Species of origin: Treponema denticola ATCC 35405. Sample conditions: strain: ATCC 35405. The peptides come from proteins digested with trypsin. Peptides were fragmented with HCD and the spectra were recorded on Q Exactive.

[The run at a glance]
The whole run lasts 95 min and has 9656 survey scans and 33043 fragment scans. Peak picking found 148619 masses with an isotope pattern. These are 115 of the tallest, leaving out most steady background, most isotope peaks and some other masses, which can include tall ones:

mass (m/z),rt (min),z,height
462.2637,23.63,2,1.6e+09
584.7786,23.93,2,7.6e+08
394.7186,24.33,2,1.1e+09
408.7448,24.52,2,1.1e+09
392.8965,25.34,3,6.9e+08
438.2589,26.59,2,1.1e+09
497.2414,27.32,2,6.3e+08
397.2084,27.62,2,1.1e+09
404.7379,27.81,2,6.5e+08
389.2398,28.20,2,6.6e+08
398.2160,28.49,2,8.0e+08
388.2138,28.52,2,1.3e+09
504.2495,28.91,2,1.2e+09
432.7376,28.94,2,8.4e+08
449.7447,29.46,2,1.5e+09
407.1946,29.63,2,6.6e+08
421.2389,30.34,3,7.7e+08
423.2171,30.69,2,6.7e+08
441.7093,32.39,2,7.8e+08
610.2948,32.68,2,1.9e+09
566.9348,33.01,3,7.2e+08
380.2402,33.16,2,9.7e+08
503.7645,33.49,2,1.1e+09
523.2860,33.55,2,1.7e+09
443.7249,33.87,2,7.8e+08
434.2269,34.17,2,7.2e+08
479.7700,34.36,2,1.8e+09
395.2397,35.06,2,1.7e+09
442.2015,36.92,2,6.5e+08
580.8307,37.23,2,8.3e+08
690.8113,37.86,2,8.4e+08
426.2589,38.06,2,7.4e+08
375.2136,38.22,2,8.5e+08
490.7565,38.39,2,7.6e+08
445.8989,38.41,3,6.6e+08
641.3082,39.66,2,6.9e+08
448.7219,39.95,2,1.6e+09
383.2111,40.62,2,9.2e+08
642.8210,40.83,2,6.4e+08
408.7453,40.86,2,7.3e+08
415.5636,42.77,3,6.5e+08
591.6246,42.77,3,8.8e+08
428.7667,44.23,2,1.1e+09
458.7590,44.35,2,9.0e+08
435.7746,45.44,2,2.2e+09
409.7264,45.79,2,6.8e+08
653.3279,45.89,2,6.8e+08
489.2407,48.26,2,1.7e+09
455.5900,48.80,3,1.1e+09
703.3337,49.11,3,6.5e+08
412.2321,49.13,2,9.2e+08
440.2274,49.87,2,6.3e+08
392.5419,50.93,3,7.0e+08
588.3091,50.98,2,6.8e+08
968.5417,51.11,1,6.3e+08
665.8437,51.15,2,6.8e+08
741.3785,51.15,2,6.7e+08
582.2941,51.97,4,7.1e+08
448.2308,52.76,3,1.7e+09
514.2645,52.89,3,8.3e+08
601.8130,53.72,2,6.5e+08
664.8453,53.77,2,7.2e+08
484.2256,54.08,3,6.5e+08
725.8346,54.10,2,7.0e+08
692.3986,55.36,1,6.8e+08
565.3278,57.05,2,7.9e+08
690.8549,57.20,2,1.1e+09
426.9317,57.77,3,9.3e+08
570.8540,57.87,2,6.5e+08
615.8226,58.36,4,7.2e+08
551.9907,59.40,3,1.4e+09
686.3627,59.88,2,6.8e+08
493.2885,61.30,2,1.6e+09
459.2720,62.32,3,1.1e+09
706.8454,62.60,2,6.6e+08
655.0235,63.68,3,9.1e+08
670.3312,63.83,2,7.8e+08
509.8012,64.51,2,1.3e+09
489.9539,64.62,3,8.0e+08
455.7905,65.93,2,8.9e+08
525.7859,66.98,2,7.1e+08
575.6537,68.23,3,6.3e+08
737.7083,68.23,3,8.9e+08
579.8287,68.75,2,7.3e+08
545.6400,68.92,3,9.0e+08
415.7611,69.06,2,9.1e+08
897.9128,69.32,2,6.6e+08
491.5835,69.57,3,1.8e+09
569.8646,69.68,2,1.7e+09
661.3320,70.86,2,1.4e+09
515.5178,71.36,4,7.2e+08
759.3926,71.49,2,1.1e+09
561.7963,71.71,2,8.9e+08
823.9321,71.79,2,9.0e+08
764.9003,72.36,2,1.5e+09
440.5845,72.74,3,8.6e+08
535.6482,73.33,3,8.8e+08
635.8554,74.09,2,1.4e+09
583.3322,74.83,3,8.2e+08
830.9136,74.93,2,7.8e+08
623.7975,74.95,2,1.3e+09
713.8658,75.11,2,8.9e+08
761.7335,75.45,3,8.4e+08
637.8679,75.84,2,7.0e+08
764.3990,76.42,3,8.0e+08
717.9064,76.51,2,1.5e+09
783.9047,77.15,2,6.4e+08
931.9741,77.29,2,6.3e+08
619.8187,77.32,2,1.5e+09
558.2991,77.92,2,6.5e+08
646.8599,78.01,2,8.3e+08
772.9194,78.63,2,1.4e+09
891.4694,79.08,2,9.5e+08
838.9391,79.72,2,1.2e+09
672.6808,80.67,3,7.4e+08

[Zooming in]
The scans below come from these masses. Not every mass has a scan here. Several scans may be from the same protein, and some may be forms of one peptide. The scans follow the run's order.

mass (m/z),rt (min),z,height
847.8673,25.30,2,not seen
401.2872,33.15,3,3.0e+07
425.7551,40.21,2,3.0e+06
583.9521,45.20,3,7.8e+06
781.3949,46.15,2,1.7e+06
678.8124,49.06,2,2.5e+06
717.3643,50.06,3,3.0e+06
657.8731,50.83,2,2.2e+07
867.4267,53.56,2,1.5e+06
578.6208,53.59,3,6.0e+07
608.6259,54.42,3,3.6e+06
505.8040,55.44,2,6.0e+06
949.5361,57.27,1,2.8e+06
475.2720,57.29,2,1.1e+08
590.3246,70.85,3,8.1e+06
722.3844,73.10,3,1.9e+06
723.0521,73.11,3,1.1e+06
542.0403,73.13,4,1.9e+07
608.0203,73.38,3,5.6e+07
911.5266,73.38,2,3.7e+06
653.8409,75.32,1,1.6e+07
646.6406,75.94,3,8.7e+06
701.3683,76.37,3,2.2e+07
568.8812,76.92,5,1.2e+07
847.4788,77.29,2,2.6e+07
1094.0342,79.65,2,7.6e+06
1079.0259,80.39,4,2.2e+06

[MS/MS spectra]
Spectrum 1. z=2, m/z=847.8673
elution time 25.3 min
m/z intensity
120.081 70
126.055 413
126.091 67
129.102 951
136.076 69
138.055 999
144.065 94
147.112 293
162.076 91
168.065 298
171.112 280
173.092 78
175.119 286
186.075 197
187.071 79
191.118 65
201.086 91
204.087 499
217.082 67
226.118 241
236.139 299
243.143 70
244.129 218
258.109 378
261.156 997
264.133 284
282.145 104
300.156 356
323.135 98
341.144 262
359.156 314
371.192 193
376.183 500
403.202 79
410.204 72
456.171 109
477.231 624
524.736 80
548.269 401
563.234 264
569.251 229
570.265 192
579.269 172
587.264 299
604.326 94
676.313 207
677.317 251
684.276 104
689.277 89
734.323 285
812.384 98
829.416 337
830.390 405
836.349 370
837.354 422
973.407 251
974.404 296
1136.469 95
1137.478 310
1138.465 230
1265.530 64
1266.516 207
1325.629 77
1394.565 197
Call: unknown

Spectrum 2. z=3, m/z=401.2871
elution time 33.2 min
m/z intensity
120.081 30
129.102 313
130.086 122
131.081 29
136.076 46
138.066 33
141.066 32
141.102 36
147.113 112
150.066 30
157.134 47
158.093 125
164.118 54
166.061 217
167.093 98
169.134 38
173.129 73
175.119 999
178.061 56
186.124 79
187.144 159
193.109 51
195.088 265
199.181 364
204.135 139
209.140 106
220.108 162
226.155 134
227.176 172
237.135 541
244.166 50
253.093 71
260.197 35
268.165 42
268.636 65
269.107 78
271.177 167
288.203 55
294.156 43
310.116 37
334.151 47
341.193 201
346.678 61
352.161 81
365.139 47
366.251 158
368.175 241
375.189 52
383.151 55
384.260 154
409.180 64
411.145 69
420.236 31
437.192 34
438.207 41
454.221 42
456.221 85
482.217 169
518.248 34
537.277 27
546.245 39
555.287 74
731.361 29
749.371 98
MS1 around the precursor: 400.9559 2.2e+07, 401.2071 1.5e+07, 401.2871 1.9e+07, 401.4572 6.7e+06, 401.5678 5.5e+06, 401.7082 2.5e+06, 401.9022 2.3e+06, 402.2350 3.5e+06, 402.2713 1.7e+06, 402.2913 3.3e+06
Call: unassigned
A peptide near this m/z would explain some peaks: VHMNVGTIGHVDHGK, 4+, precursor 400.96. Ions: 147.113 is y1, 204.135 is y2, 237.135 is b2, 341.193 is y3, 368.175 is b3, 456.221 is y4, 482.217 is b4, 555.287 is y5, 749.371 is y7

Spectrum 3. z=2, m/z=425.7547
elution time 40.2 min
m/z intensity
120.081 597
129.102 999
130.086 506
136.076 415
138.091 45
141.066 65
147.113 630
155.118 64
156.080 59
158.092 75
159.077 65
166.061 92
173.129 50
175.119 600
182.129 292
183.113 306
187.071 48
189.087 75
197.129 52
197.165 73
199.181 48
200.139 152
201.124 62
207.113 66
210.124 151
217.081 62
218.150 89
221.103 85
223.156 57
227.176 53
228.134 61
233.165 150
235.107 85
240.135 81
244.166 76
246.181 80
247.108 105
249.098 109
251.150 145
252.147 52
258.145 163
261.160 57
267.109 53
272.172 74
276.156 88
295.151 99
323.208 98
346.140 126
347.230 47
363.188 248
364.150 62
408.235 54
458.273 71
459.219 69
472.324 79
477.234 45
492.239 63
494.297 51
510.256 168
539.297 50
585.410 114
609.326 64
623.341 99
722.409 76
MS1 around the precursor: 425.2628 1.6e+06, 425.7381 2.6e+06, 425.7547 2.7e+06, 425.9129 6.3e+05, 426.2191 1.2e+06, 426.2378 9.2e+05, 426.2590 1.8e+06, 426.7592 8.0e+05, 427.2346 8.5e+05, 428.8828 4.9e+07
Call: KLDFTVK
Match confidence: 0.98
Source protein: Lipoprotein (TDE_1704, Q73M07)
Explained peaks: 120.081 is imm F, 129.102 is y1-H2O, 130.086 is y1-NH3, 147.113 is y1, 246.181 is y2, 346.140 is internal-DFT-H2O, 347.230 is y3, 364.150 is internal-DFT, 477.234 is internal-LDFT, 494.297 is y4, 609.326 is y5, 722.409 is y6

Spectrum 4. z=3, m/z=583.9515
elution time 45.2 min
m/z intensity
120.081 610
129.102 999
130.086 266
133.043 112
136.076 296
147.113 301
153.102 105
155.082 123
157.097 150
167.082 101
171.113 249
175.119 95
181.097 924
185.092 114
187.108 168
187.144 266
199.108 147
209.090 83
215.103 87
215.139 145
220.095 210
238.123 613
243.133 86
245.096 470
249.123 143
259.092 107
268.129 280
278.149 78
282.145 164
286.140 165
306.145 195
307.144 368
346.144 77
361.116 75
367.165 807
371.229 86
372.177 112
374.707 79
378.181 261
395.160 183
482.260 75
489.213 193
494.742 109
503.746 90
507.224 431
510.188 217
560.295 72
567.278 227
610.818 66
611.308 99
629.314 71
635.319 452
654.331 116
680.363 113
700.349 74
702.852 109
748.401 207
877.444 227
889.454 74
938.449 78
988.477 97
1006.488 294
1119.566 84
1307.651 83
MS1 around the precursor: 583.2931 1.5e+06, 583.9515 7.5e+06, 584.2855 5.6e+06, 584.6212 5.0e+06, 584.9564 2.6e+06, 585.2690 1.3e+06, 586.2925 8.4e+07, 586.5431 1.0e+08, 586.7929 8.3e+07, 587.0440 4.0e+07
Call: M[Oxidation]PTPSTIEEIKEAC[Carbamidomethyl]K
Match confidence: 0.99
Source protein: pyridoxal kinase (thiD, Q73PV3)
Explained peaks: 129.102 is y1-H2O, 130.086 is y1-NH3, 133.043 is imm C(cam), 147.113 is y1, 181.097 is b2-CH4SO, 245.096 is b2, 268.129 is internal-TPS-H2O, 282.145 is b3-CH4SO, 286.140 is internal-TPS, 307.144 is y2, 346.144 is b3, 361.116 is internal-EAC[Carbamidomethyl], 371.229 is internal-EIK, 372.177 is internal-IEE, 374.707 is y6^2+, 378.181 is y3, 489.213 is y4-H2O, 494.742 is y8-H2O^2+, 503.746 is y8^2+, 507.224 is y4, 560.295 is y9^2+, 567.278 is b6-CH4SO, 610.818 is y10^2+, 635.319 is y5, 654.331 is y11^2+, 680.363 is b7-CH4SO, 702.852 is y12^2+, 748.401 is y6, 877.444 is y7, 938.449 is b9-CH4SO, 988.477 is y8-H2O, 1006.488 is y8, 1119.566 is y9, 1307.651 is y11

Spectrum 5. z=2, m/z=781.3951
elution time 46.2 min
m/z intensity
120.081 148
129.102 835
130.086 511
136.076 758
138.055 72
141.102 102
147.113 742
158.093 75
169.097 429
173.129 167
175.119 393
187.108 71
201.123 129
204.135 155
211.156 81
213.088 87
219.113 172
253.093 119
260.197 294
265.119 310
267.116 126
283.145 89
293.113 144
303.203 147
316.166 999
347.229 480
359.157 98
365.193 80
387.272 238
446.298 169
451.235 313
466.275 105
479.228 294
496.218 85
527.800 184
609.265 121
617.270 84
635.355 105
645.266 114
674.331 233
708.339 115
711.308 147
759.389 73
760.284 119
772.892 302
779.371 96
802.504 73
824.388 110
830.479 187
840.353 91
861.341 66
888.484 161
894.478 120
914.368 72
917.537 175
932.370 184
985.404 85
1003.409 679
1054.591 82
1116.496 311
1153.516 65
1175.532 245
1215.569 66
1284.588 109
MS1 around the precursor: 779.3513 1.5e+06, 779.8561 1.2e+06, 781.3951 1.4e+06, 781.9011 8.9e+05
Call: YEGGTHDTAAIVSLK
Match confidence: 0.99
Source protein: Cysteine desulfurase (TDE_2052, Q73L14)
Explained peaks: 129.102 is y1-H2O, 130.086 is y1-NH3, 136.076 is imm Y, 147.113 is y1, 169.097 is internal-VS-H2O, 173.129 is internal-SL-CO, 187.108 is internal-VS, 201.123 is internal-SL, 253.093 is internal-HD, 260.197 is y2, 265.119 is a2, 293.113 is b2, 347.229 is y3, 359.157 is internal-DTAA, 446.298 is y4, 527.800 is y10^2+, 617.270 is a6, 645.266 is b6, 708.339 is b14^2+, 760.284 is b7, 772.892 is p-NH3^2+, 802.504 is y8, 861.341 is b8, 914.368 is b9-H2O, 917.537 is y9, 932.370 is b9, 985.404 is b10-H2O, 1003.409 is b10, 1054.591 is y10, 1116.496 is b11, 1215.569 is b12, 1284.588 is b13-H2O

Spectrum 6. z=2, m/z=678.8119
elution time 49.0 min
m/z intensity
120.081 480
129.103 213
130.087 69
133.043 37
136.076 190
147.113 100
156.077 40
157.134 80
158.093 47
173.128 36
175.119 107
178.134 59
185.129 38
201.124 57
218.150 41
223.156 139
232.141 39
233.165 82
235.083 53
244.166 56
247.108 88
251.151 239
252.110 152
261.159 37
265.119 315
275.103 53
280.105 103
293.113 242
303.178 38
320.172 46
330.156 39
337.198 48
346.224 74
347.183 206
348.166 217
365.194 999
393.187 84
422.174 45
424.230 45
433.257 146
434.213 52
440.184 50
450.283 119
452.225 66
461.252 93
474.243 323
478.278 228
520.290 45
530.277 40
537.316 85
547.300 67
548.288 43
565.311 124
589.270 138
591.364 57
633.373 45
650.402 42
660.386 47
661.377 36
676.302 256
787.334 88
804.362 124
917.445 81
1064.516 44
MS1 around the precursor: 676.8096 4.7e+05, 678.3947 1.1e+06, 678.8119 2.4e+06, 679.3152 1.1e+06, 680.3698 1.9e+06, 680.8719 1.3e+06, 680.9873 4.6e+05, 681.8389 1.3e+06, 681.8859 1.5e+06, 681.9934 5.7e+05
Call: EYFLQSN[Deamidated]GNAGR
Match confidence: 0.99
Source protein: Cysteine desulfurase (TDE_2052, Q73L14)
Explained peaks: 120.081 is imm F, 136.076 is imm Y, 158.093 is y1-NH3, 175.119 is y1, 232.141 is y2, 265.119 is a2, 275.103 is b2-H2O, 293.113 is b2, 303.178 is y3, 422.174 is b3-H2O, 440.184 is b3, 474.243 is y5, 589.270 is y6, 676.302 is y7, 787.334 is y8-NH3, 804.362 is y8, 917.445 is y9, 1064.516 is y10

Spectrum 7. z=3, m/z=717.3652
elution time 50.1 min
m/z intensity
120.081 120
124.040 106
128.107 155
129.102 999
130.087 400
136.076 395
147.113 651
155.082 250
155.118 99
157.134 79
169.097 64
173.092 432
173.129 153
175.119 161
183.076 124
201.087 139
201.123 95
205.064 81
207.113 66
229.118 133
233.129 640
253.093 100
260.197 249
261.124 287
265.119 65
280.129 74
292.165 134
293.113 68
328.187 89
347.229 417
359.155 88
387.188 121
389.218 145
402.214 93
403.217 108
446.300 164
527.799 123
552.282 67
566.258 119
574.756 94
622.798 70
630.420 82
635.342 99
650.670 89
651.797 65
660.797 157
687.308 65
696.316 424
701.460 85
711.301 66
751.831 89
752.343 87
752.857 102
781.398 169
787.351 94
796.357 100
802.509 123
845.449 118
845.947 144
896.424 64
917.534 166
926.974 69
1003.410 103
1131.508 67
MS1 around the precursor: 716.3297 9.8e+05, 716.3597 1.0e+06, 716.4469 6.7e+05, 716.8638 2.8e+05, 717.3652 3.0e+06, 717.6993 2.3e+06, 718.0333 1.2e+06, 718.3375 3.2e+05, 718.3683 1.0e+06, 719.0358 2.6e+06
Against scan 5, this peptide measures about 588.30 Da heavier. Shared peaks include that scan's y1, y2, y3, y4, y8, y9 and y10^2+.
Call: EAPYKYEGGTHDTAAIVSLK
Match confidence: 0.99
Source protein: Cysteine desulfurase (TDE_2052, Q73L14)
Explained peaks: 129.102 is y1-H2O, 130.087 is y1-NH3, 136.076 is imm Y, 147.113 is y1, 169.097 is internal-AP, 173.092 is a2, 173.129 is internal-SL-CO, 183.076 is b2-H2O, 201.087 is b2, 201.123 is internal-SL, 233.129 is internal-PY-CO, 253.093 is internal-HD, 260.197 is y2, 261.124 is internal-PY, 265.119 is internal-YE-CO, 280.129 is b3-H2O, 292.165 is internal-YK, 293.113 is internal-YE, 347.229 is y3, 359.155 is internal-DTAA, 389.218 is internal-PYK, 446.300 is y4, 527.799 is y10^2+, 552.282 is internal-PYKY, 630.420 is y6, 635.342 is y13^2+, 650.670 is y18^3+, 701.460 is y7, 751.831 is b14-H2O^2+, 781.398 is y15^2+, 787.351 is b15-H2O^2+, 796.357 is b15^2+, 802.509 is y8, 845.449 is y16^2+, 845.947 is y16^2+ iso1, 917.534 is y9, 926.974 is y17^2+

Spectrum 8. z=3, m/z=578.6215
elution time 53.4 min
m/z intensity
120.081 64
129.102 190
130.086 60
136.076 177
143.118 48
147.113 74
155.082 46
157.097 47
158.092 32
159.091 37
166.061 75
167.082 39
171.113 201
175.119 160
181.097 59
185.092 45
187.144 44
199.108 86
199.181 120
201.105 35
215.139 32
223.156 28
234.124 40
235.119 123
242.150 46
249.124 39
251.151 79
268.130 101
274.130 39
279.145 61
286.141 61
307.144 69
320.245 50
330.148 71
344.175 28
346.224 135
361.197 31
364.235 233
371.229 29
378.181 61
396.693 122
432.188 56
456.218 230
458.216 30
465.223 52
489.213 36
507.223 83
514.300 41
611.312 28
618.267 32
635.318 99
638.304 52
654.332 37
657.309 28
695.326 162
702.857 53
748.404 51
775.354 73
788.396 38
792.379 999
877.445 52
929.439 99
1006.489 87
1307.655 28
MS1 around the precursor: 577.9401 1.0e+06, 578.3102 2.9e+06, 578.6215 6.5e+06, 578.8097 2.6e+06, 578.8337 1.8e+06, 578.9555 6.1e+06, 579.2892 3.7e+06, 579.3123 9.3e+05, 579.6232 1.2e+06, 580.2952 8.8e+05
Compared with scan 4, the neutral mass is about 15.99 Da lighter. Recurring here: scan 4's y4, y5, y6, y7, y8, y11, y11^2+ and y12^2+. Moved by the same mass: scan 4's b3 to 330.148.
Call: MPTPSTIEEIKEAC[Carbamidomethyl]K
Match confidence: 0.99
Source protein: pyridoxal kinase (thiD, Q73PV3)
Explained peaks: 129.102 is y1-H2O, 130.086 is y1-NH3, 147.113 is y1, 201.105 is a2, 307.144 is y2, 330.148 is b3, 378.181 is y3, 489.213 is y4-H2O, 507.223 is y4, 635.318 is y5, 654.332 is y11^2+, 702.857 is y12^2+, 748.404 is y6, 877.445 is y7, 1006.489 is y8, 1307.655 is y11

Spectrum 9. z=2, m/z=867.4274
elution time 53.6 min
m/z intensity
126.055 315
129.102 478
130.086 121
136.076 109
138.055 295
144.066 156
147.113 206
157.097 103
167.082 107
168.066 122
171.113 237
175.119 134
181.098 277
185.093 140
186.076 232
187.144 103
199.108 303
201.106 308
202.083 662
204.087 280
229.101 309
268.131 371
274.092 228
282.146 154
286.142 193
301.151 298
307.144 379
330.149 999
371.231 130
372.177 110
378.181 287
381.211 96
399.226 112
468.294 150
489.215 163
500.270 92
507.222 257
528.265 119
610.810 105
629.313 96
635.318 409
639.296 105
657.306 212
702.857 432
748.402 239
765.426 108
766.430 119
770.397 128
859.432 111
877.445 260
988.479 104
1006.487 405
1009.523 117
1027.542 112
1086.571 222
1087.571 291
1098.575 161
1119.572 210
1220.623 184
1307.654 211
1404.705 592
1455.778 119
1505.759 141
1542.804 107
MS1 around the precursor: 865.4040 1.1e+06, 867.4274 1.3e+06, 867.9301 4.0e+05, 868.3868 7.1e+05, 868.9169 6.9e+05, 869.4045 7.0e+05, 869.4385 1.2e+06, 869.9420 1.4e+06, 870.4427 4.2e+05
The same neutral mass as scan 8, at another charge and at about the same time. Shared peaks include scan 8's y3, y4, y5, y6, y7, y8, y11 and y12^2+.
Call: MPTPSTIEEIKEAC[Carbamidomethyl]K
Match confidence: 0.99
Source protein: pyridoxal kinase (thiD, Q73PV3)
Explained peaks: 129.102 is y1-H2O, 130.086 is y1-NH3, 147.113 is y1, 157.097 is internal-PS-CO, 167.082 is internal-PS-H2O, 171.113 is internal-PT-CO, 181.098 is internal-PT-H2O, 185.093 is internal-PS, 199.108 is internal-PT, 201.106 is a2, 229.101 is b2, 268.131 is internal-TPS-H2O, 286.142 is internal-TPS, 307.144 is y2, 330.149 is b3, 371.231 is internal-EIK, 372.177 is internal-IEE, 378.181 is y3, 399.226 is internal-PSTI, 489.215 is y4-H2O, 500.270 is internal-EEIK, 507.222 is y4, 528.265 is internal-PSTIE, 610.810 is y10^2+, 635.318 is y5, 657.306 is internal-PSTIEE, 702.857 is y12^2+, 748.402 is y6, 859.432 is y7-H2O, 877.445 is y7, 988.479 is y8-H2O, 1006.487 is y8, 1119.572 is y9, 1220.623 is y10, 1307.654 is y11, 1404.705 is y12, 1505.759 is y13

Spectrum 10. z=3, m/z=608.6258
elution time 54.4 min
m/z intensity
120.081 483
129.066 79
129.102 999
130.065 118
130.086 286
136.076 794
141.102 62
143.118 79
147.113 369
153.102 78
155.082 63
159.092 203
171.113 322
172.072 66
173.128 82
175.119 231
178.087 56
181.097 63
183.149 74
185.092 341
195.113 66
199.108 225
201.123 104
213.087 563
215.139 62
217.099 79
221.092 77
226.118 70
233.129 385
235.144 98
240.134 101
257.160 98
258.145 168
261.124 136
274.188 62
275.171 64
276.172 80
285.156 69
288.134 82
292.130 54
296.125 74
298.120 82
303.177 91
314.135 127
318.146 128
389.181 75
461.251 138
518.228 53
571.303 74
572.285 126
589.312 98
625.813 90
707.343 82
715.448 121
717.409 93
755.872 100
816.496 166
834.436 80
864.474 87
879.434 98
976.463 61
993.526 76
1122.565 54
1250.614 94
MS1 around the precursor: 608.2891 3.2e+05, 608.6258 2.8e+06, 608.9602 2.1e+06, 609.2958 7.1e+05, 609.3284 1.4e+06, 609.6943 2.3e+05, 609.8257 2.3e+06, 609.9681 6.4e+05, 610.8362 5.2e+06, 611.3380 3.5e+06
Call: TPDPYGAEEFKQWQK
Match confidence: 0.99
Source protein: Uncharacterized protein (TDE_1081, Q73NS1)
Explained peaks: 120.081 is imm F, 129.066 is internal-GA, 129.102 is y1-H2O, 130.086 is y1-NH3, 136.076 is imm Y, 147.113 is y1, 159.092 is imm W, 171.113 is a2, 181.097 is b2-H2O, 185.092 is internal-PD-CO, 199.108 is b2, 213.087 is internal-PD, 221.092 is internal-YG, 233.129 is internal-PY-CO, 257.160 is y2-H2O, 258.145 is y2-NH3, 261.124 is internal-PY, 275.171 is y2, 276.172 is internal-FK, 292.130 is internal-YGA, 296.125 is b3-H2O, 314.135 is b3, 318.146 is internal-PYG, 389.181 is internal-PYGA, 461.251 is y3, 518.228 is internal-PYGAE, 571.303 is y4-H2O, 572.285 is y4-NH3, 589.312 is y4, 625.813 is y10^2+, 707.343 is y11^2+, 717.409 is y5, 755.872 is y12^2+, 864.474 is y6, 993.526 is y7, 1122.565 is y8, 1250.614 is y10

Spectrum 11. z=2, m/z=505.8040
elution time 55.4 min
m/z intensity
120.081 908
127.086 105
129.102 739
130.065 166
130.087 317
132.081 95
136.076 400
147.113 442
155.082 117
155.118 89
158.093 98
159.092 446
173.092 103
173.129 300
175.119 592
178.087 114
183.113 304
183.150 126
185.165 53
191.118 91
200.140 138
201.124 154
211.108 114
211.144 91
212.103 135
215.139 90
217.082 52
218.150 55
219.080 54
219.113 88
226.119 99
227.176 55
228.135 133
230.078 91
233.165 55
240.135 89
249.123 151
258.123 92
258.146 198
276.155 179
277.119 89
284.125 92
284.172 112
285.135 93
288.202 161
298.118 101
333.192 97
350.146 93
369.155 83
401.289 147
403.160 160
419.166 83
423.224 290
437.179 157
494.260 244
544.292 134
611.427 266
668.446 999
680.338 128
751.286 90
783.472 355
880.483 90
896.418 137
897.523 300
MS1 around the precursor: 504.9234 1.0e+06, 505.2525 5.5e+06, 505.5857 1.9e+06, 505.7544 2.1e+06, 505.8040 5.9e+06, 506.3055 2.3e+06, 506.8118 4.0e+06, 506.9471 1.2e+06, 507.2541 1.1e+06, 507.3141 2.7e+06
Call: INDGPIILR
Match confidence: 0.99
Source protein: Lipoprotein (TDE_1704, Q73M07)
Explained peaks: 158.093 is y1-NH3, 175.119 is y1, 200.140 is a2, 211.108 is b2-NH3, 228.135 is b2, 288.202 is y2, 401.289 is y3, 611.427 is y5, 668.446 is y6, 783.472 is y7, 880.483 is y8-NH3, 897.523 is y8

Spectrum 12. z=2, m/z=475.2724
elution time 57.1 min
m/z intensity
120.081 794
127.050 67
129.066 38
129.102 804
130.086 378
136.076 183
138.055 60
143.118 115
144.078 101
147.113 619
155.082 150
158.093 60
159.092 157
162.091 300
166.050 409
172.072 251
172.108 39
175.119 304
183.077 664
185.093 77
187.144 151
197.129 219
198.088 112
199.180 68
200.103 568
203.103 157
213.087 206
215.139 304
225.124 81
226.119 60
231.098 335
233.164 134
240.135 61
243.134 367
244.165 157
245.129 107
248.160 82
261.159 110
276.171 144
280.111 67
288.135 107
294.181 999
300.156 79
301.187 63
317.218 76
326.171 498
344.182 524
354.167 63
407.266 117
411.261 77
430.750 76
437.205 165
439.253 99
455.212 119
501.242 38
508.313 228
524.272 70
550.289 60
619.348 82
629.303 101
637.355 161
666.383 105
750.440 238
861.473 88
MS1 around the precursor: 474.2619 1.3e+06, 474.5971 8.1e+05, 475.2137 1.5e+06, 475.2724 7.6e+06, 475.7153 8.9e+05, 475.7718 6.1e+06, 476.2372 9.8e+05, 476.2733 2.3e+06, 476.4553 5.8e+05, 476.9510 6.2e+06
Call: AQLETIFK
Match confidence: 0.99
Source protein: pyridoxal kinase (thiD, Q73PV3)
Explained peaks: 120.081 is imm F, 129.102 is y1-H2O, 130.086 is y1-NH3, 147.113 is y1, 172.108 is a2, 183.077 is b2-NH3, 200.103 is b2, 276.171 is y2-H2O, 294.181 is y2, 326.171 is internal-LET-H2O, 344.182 is internal-LET, 407.266 is y3, 430.750 is y7-H2O^2+, 508.313 is y4, 619.348 is y5-H2O, 637.355 is y5, 750.440 is y6, 861.473 is y7-NH3

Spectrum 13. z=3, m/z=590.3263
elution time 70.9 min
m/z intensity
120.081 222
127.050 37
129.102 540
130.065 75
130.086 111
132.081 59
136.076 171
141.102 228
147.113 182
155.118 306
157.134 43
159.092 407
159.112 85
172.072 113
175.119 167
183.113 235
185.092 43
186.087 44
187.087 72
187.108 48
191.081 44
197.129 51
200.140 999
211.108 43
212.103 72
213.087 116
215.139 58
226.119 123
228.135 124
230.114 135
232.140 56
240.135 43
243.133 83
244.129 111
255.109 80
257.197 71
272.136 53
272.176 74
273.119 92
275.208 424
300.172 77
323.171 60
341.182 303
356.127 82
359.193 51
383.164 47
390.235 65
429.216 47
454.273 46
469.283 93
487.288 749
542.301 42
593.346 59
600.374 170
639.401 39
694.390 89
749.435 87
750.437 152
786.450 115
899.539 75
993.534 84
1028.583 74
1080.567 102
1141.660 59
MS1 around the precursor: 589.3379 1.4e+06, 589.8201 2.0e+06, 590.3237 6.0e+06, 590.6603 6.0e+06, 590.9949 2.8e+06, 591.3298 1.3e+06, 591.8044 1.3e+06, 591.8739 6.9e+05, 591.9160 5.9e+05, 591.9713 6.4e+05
Call: NIGNTQLEIWLPDKK
Match confidence: 0.99
Source protein: Lipoprotein (TDE_1704, Q73M07)
Explained peaks: 129.102 is y1-H2O, 130.086 is y1-NH3, 147.113 is y1, 159.092 is imm W, 172.072 is internal-GN, 185.092 is internal-PD-CO, 187.108 is y3-NH3^2+, 200.140 is a2, 211.108 is b2-NH3, 212.103 is internal-TQ-H2O, 213.087 is internal-PD, 215.139 is internal-LE-CO, 228.135 is b2, 230.114 is internal-TQ, 243.133 is internal-LE, 244.129 is internal-DK, 255.109 is internal-GNT-H2O, 257.197 is y2-H2O, 272.176 is internal-IW-CO, 273.119 is internal-GNT, 275.208 is y2, 300.172 is internal-IW, 341.182 is internal-PDK, 390.235 is y3, 429.216 is internal-EIW, 469.283 is y4-H2O, 487.288 is y4, 542.301 is internal-LEIW, 600.374 is y5, 786.450 is y6, 899.539 is y7, 1028.583 is y8, 1141.660 is y9

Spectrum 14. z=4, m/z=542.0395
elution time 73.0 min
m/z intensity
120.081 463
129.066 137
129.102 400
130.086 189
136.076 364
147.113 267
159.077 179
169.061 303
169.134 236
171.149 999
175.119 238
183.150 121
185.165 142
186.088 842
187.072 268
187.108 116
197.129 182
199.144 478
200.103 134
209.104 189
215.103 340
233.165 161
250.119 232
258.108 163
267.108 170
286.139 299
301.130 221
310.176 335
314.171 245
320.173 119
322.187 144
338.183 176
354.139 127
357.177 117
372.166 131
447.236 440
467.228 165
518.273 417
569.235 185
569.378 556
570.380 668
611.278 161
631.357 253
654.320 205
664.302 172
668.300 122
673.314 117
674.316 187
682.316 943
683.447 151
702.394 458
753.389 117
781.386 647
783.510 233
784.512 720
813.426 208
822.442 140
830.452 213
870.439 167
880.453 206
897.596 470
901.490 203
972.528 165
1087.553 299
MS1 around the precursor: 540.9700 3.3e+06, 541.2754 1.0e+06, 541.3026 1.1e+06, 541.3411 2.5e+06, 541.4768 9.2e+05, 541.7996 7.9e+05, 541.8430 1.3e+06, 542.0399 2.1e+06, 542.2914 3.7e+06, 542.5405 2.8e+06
Call: LSHESGAVVVVDAAQAIAHYK
Match confidence: 0.99
Source protein: Cysteine desulfurase (TDE_2052, Q73L14)
Explained peaks: 129.102 is y1-H2O, 130.086 is y1-NH3, 136.076 is imm Y, 147.113 is y1, 258.108 is internal-DAA, 286.139 is internal-VDA, 310.176 is y2, 314.171 is internal-VVD, 320.173 is b3-H2O, 322.187 is internal-IAH, 338.183 is b3, 354.139 is internal-SHE, 357.177 is internal-VDAA, 372.166 is internal-AHY, 447.236 is y3, 467.228 is b4, 518.273 is y4, 611.278 is b6, 631.357 is y5, 654.320 is a7, 664.302 is b7-H2O, 682.316 is b7, 702.394 is y6, 753.389 is a8, 781.386 is b8, 813.426 is y7-NH3, 830.452 is y7, 880.453 is b9, 901.490 is y8, 972.528 is y9, 1087.553 is y10

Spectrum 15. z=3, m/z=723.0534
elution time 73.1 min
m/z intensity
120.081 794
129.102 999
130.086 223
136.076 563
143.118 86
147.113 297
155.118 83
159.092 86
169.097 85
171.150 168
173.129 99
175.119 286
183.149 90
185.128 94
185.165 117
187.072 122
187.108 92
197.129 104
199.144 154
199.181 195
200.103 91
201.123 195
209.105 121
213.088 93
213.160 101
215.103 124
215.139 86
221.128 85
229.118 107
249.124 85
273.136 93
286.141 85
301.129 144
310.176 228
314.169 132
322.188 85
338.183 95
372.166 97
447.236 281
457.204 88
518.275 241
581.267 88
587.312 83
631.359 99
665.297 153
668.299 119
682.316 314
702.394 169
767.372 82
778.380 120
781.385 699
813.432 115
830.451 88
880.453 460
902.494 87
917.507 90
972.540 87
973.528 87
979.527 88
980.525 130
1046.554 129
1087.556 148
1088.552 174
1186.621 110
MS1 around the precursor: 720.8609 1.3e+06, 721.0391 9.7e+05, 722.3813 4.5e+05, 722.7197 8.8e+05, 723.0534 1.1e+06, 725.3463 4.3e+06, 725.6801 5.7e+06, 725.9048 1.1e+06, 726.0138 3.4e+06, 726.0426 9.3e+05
Call: LSHESGAVVVVDAAQAIAHYK with an M+2 precursor
Match confidence: 0.99
Source protein: Cysteine desulfurase (TDE_2052, Q73L14)
Explained peaks: 129.102 is y1-H2O, 130.086 is y1-NH3, 136.076 is imm Y, 147.113 is y1, 171.150 is internal-VV-CO, 173.129 is a2, 185.128 is internal-AI, 187.072 is internal-DA, 187.108 is internal-VD-CO, 199.144 is internal-VV, 200.103 is internal-AQ, 201.123 is b2, 209.105 is internal-AH, 215.103 is internal-VD, 273.136 is internal-HY-CO, 286.141 is internal-VDA, 301.129 is internal-HY, 310.176 is y2, 314.169 is internal-VVD, 322.188 is internal-IAH, 338.183 is b3, 372.166 is internal-AHY, 447.236 is y3, 518.275 is y4, 631.359 is y5, 682.316 is b7, 702.394 is y6, 781.385 is b8, 813.432 is y7-NH3, 830.451 is y7, 880.453 is b9, 979.527 is b10, 980.525 is b10 iso1, 1087.556 is y10, 1088.552 is y10 iso1, 1186.621 is y11

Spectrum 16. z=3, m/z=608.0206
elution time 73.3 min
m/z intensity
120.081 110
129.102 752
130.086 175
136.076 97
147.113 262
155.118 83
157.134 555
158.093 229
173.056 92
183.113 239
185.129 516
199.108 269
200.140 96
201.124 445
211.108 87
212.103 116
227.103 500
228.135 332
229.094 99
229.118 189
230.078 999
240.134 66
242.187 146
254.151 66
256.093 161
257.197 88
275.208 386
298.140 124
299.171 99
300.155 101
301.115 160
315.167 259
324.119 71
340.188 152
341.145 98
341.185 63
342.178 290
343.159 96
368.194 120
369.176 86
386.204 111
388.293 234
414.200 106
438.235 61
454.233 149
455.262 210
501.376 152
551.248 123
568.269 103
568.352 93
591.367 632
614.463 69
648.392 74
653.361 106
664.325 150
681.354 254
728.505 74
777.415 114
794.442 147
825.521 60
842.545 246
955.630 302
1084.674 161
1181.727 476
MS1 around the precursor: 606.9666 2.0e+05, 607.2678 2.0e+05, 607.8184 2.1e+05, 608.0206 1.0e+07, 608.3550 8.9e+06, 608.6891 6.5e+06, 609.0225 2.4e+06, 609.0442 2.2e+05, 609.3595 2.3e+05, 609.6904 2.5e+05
Call: GGDLALNPELNNLIIKK
Match confidence: 0.99
Source protein: pyridoxal kinase (thiD, Q73PV3)
Explained peaks: 129.102 is y1-H2O, 130.086 is y1-NH3, 147.113 is y1, 230.078 is b3, 257.197 is y2-H2O, 275.208 is y2, 299.171 is internal-ALN, 300.155 is internal-DLA, 315.167 is a4, 340.188 is internal-PEL, 341.145 is internal-NPE, 342.178 is internal-LNN, 343.159 is b4, 386.204 is a5, 388.293 is y3, 414.200 is b5, 454.233 is internal-LNPE, 455.262 is internal-LNNL, 501.376 is y4, 568.269 is internal-PELNN, 591.367 is y10^2+, 614.463 is y5, 648.392 is y11^2+, 681.354 is internal-PELNNL, 728.505 is y6, 825.521 is y7-NH3, 842.545 is y7, 955.630 is y8, 1084.674 is y9, 1181.727 is y10

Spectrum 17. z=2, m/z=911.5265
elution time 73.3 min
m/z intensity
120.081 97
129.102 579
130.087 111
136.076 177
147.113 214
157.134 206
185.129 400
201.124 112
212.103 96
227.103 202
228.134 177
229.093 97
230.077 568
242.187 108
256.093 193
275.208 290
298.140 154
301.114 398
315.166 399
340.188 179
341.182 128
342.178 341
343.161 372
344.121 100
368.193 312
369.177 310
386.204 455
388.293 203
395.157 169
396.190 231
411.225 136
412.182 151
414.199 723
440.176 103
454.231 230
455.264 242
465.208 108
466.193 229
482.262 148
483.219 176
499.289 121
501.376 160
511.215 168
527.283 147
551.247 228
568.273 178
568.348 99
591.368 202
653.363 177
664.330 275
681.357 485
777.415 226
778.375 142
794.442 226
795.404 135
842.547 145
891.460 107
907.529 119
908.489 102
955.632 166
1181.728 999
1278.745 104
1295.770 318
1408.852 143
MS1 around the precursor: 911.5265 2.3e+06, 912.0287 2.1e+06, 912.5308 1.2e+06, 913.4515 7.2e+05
Same neutral mass as scan 16, in a different charge state and at about the same time. The peaks in common include scan 16's y1, y2, y3, y4, y7, y8, y10 and y10^2+.
Call: GGDLALNPELNNLIIKK
Match confidence: 0.99
Source protein: pyridoxal kinase (thiD, Q73PV3)
Explained peaks: 129.102 is y1-H2O, 130.087 is y1-NH3, 147.113 is y1, 230.077 is b3, 275.208 is y2, 315.166 is a4, 340.188 is internal-PEL, 342.178 is internal-LNN, 343.161 is b4, 386.204 is a5, 388.293 is y3, 396.190 is b5-H2O, 414.199 is b5, 454.231 is internal-LNPE, 455.264 is internal-LNNL, 499.289 is a6, 501.376 is y4, 527.283 is b6, 568.273 is internal-PELNN, 591.368 is y10^2+, 681.357 is internal-PELNNL, 842.547 is y7, 955.632 is y8, 1181.728 is y10, 1278.745 is y11-NH3, 1295.770 is y11, 1408.852 is y12

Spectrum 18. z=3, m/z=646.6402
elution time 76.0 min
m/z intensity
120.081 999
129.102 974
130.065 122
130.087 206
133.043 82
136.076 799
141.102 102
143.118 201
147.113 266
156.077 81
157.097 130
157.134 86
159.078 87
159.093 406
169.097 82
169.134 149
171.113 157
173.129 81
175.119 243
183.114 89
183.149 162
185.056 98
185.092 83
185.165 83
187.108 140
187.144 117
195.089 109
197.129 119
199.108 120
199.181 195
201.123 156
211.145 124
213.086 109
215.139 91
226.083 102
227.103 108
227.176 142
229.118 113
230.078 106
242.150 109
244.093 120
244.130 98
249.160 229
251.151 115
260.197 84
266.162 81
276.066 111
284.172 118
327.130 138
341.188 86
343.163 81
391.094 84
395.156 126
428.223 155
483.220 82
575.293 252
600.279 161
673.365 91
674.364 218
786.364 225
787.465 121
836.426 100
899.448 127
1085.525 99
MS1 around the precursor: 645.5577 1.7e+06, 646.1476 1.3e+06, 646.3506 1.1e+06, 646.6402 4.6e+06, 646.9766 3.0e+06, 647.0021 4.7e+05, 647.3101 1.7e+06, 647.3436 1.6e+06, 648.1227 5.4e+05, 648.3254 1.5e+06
Call: QDVSALDC[Carbamidomethyl]DFLVFSGHK
Match confidence: 0.99
Source protein: Cysteine desulfurase (TDE_2052, Q73L14)
Explained peaks: 120.081 is imm F, 129.102 is y1-H2O, 130.087 is y1-NH3, 133.043 is imm C(cam), 147.113 is y1, 226.083 is b2-H2O, 244.093 is b2, 266.162 is y2-H2O, 284.172 is y2, 341.188 is y3, 343.163 is b3, 391.094 is internal-DC[Carbamidomethyl]D, 428.223 is y4, 483.220 is b5-H2O, 575.293 is y5, 674.364 is y6

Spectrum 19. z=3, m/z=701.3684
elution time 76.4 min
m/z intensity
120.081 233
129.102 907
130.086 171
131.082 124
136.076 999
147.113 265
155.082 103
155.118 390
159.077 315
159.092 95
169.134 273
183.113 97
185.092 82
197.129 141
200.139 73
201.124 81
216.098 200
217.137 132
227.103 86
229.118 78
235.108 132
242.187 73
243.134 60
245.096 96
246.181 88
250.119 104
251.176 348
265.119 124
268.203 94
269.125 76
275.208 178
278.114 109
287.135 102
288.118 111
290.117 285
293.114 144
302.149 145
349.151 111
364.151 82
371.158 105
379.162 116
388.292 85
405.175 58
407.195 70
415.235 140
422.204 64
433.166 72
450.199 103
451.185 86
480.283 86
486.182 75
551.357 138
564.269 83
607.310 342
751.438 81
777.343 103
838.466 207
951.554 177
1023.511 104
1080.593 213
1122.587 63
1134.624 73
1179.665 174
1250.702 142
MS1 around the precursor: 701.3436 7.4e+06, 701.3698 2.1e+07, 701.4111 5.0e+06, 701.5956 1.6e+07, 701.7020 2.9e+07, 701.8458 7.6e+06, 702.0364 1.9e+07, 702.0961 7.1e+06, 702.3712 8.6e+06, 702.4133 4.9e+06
Call: TGMLATNYAVELSAEYLKK
Match confidence: 0.99
Source protein: pyridoxal kinase (thiD, Q73PV3)
Explained peaks: 129.102 is y1-H2O, 130.086 is y1-NH3, 131.082 is a2, 136.076 is imm Y, 147.113 is y1, 159.077 is b2, 269.125 is internal-ATN-H2O, 275.208 is y2, 287.135 is internal-ATN, 288.118 is internal-SAE, 290.117 is b3, 349.151 is internal-NYA, 364.151 is internal-AEY, 379.162 is internal-TNY, 388.292 is y3, 450.199 is internal-ATNY, 451.185 is internal-SAEY, 551.357 is y4, 751.438 is y6, 838.466 is y7, 951.554 is y8, 1080.593 is y9, 1179.665 is y10, 1250.702 is y11

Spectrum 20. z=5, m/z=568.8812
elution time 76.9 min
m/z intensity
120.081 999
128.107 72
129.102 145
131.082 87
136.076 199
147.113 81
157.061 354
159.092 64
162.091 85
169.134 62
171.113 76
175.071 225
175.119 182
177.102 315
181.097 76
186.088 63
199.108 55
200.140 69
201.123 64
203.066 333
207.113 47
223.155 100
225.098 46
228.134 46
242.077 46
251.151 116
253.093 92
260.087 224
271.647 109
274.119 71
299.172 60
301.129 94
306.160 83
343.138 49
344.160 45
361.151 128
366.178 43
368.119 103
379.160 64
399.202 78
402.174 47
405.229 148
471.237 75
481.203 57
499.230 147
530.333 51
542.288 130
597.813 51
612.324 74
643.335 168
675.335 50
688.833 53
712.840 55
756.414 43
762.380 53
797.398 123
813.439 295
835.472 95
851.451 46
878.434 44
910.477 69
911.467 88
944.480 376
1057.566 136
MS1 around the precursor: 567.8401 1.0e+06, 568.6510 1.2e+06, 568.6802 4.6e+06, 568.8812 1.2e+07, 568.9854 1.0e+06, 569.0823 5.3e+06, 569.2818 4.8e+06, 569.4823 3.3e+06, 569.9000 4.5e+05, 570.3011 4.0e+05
Call: no confident match

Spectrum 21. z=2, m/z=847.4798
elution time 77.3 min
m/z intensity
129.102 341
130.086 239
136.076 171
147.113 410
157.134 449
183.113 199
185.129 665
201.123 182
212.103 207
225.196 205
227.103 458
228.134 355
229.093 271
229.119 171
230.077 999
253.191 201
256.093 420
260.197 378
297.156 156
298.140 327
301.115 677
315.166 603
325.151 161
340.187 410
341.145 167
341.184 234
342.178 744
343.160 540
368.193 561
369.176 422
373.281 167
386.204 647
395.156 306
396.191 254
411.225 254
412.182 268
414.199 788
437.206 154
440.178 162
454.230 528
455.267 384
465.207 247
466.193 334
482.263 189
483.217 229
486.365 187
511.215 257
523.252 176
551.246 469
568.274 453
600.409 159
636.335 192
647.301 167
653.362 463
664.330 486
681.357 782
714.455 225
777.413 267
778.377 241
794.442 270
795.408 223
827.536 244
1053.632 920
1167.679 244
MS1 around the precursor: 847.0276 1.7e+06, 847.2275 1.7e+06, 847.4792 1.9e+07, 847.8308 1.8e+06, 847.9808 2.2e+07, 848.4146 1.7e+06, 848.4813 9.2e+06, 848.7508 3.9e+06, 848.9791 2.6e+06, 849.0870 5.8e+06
Relative to scan 17, the neutral mass is about 128.09 Da lighter. Shared peaks include that scan's b3, b4, b5 and y1. Moved by the same mass: scan 17's y3 to 260.197 (y2 here), y4 to 373.281 (y3 here), y7 to 714.455 (y6 here), y8 to 827.536 (y7 here), y10 to 1053.632 (y9 here).
Call: GGDLALNPELNNLIIK
Match confidence: 0.99
Source protein: pyridoxal kinase (thiD, Q73PV3)
Explained peaks: 129.102 is y1-H2O, 130.086 is y1-NH3, 147.113 is y1, 230.077 is b3, 260.197 is y2, 315.166 is a4, 325.151 is b4-H2O, 340.187 is internal-PEL, 341.145 is internal-NPE, 342.178 is internal-LNN, 343.160 is b4, 373.281 is y3, 386.204 is a5, 396.191 is b5-H2O, 414.199 is b5, 454.230 is internal-LNPE, 486.365 is y4, 568.274 is internal-PELNN, 600.409 is y5, 681.357 is internal-PELNNL, 714.455 is y6, 827.536 is y7, 1053.632 is y9, 1167.679 is y10

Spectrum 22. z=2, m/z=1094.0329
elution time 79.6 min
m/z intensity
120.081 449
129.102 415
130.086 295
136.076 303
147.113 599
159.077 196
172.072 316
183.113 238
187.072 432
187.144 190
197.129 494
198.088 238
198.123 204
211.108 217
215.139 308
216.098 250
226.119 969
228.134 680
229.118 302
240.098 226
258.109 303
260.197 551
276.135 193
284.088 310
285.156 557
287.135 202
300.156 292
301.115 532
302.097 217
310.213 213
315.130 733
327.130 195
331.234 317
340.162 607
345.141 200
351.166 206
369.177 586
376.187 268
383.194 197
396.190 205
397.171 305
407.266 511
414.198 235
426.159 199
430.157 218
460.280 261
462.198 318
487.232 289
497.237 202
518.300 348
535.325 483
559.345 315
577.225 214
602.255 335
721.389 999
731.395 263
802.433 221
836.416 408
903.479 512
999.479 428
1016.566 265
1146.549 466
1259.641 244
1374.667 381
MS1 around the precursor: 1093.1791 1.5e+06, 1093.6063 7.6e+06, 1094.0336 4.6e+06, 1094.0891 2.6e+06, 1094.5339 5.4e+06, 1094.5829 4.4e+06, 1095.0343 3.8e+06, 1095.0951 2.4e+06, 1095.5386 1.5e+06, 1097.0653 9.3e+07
Call: LNGEQSAIDIFYDGEQFLK
Match confidence: 0.99
Source protein: pyridoxal kinase (thiD, Q73PV3)
Explained peaks: 120.081 is imm F, 129.102 is y1-H2O, 130.086 is y1-NH3, 136.076 is imm Y, 147.113 is y1, 211.108 is b2-NH3, 228.134 is b2, 260.197 is y2, 284.088 is internal-DGE-H2O, 285.156 is b3, 287.135 is internal-QSA, 300.156 is internal-AID, 301.115 is internal-NGE, 302.097 is internal-DGE, 315.130 is internal-GEQ, 327.130 is internal-EQS-H2O, 345.141 is internal-EQS, 376.187 is internal-DIF, 396.190 is b4-H2O, 397.171 is b4-NH3, 407.266 is y3, 414.198 is b4, 430.157 is internal-DGEQ, 462.198 is internal-GEQF, 518.300 is y4-NH3, 535.325 is y4, 721.389 is y6, 836.416 is y7, 999.479 is y8, 1146.549 is y9, 1259.641 is y10, 1374.667 is y11

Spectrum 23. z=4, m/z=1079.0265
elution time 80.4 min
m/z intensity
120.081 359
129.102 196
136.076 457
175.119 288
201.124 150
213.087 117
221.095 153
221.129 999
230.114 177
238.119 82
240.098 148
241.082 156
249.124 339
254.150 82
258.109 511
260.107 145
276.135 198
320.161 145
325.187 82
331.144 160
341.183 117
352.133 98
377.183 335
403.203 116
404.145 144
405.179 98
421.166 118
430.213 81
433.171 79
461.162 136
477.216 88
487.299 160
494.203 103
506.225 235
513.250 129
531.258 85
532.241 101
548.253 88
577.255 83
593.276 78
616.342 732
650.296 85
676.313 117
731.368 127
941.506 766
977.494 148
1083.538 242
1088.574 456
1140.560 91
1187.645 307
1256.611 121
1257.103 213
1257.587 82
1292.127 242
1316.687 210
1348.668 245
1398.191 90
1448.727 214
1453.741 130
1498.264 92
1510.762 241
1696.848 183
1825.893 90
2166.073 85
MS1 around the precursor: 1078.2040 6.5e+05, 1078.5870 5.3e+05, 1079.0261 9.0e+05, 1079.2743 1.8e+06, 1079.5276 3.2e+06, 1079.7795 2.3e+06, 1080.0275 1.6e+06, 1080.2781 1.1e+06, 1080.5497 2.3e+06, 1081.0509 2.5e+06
Call: TFQEYGVYGMAAVTVIATMNPDKEWGHEVFPLDEQAIR
Match confidence: 0.99
Source protein: pyridoxal kinase (thiD, Q73PV3)
Explained peaks: 120.081 is imm F, 136.076 is imm Y, 175.119 is y1, 201.124 is internal-VT, 213.087 is internal-PD, 221.129 is a2, 230.114 is internal-QE-CO, 240.098 is internal-QE-H2O, 249.124 is b2, 258.109 is internal-QE, 260.107 is internal-GMA, 276.135 is internal-FQ, 320.161 is internal-YGV, 331.144 is internal-GMAA, 341.183 is internal-PDK, 352.133 is internal-YGM, 377.183 is b3, 405.179 is internal-FQE, 487.299 is y4, 506.225 is b4, 513.250 is internal-HEVF, 616.342 is y5, 731.368 is y6, 941.506 is y8, 977.494 is y16^2+, 1083.538 is y18^2+, 1088.574 is y9, 1140.560 is y19^2+, 1187.645 is y10, 1256.611 is y21^2+, 1257.103 is y21^2+ iso1, 1292.127 is y22^2+, 1316.687 is y11, 1348.668 is y23^2+, 1398.191 is y24^2+, 1448.727 is y25^2+, 1453.741 is y12, 1498.264 is y26^2+, 1510.762 is y13, 1696.848 is y14, 1825.893 is y15, 2166.073 is y18

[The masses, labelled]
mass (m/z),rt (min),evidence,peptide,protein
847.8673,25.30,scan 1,unknown,-
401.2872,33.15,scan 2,unknown,-
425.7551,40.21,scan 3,KLDFTVK,Lipoprotein (Q73M07)
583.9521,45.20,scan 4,M[Oxidation]PTPSTIEEIKEAC[Carbamidomethyl]K,thiD
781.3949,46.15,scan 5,YEGGTHDTAAIVSLK,Cysteine desulfurase (Q73L14)
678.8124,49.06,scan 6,EYFLQSN[Deamidated]GNAGR,Cysteine desulfurase (Q73L14)
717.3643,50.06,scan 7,EAPYKYEGGTHDTAAIVSLK,Cysteine desulfurase (Q73L14)
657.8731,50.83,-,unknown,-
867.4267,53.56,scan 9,MPTPSTIEEIKEAC[Carbamidomethyl]K,thiD
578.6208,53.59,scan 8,MPTPSTIEEIKEAC[Carbamidomethyl]K,thiD
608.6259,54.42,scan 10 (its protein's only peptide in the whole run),TPDPYGAEEFKQWQK,Uncharacterized protein (Q73NS1) (rests on one peptide)
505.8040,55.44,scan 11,INDGPIILR,Lipoprotein (Q73M07)
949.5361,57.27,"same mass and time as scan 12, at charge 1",AQLETIFK,thiD
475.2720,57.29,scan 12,AQLETIFK,thiD
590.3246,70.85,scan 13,NIGNTQLEIWLPDKK,Lipoprotein (Q73M07)
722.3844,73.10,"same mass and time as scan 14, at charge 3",LSHESGAVVVVDAAQAIAHYK,Cysteine desulfurase (Q73L14)
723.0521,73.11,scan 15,LSHESGAVVVVDAAQAIAHYK with an M+2 precursor,Cysteine desulfurase (Q73L14)
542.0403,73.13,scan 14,LSHESGAVVVVDAAQAIAHYK,Cysteine desulfurase (Q73L14)
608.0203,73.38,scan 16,GGDLALNPELNNLIIKK,thiD
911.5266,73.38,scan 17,GGDLALNPELNNLIIKK,thiD
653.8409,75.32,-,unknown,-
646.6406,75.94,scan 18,QDVSALDC[Carbamidomethyl]DFLVFSGHK,Cysteine desulfurase (Q73L14)
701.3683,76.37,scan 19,TGMLATNYAVELSAEYLKK,thiD
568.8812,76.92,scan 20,unknown,-
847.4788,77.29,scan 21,GGDLALNPELNNLIIK,thiD
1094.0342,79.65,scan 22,LNGEQSAIDIFYDGEQFLK,thiD
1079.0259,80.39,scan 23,TFQEYGVYGMAAVTVIATMNPDKEWGHEVFPLDEQAIR,thiD

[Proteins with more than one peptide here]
- Scans 3, 11 and 13: 3 peptides of Lipoprotein (TDE_1704, Q73M07). These scans cover residues 32-40, 128-134 and 150-164 of its 178 residues.
- Scans 4, 8, 9, 12, 16, 17, 19, 21, 22 and 23: 7 peptides of pyridoxal kinase (thiD, Q73PV3). These scans cover residues 24-69, 78-96, 112-128, 149-163 and 181-199 of its 269 residues.
- Scans 5, 6, 7, 14, 15 and 18: 5 peptides of Cysteine desulfurase (TDE_2052, Q73L14). These scans cover residues 36-47, 180-217 and 259-278 of its 400 residues.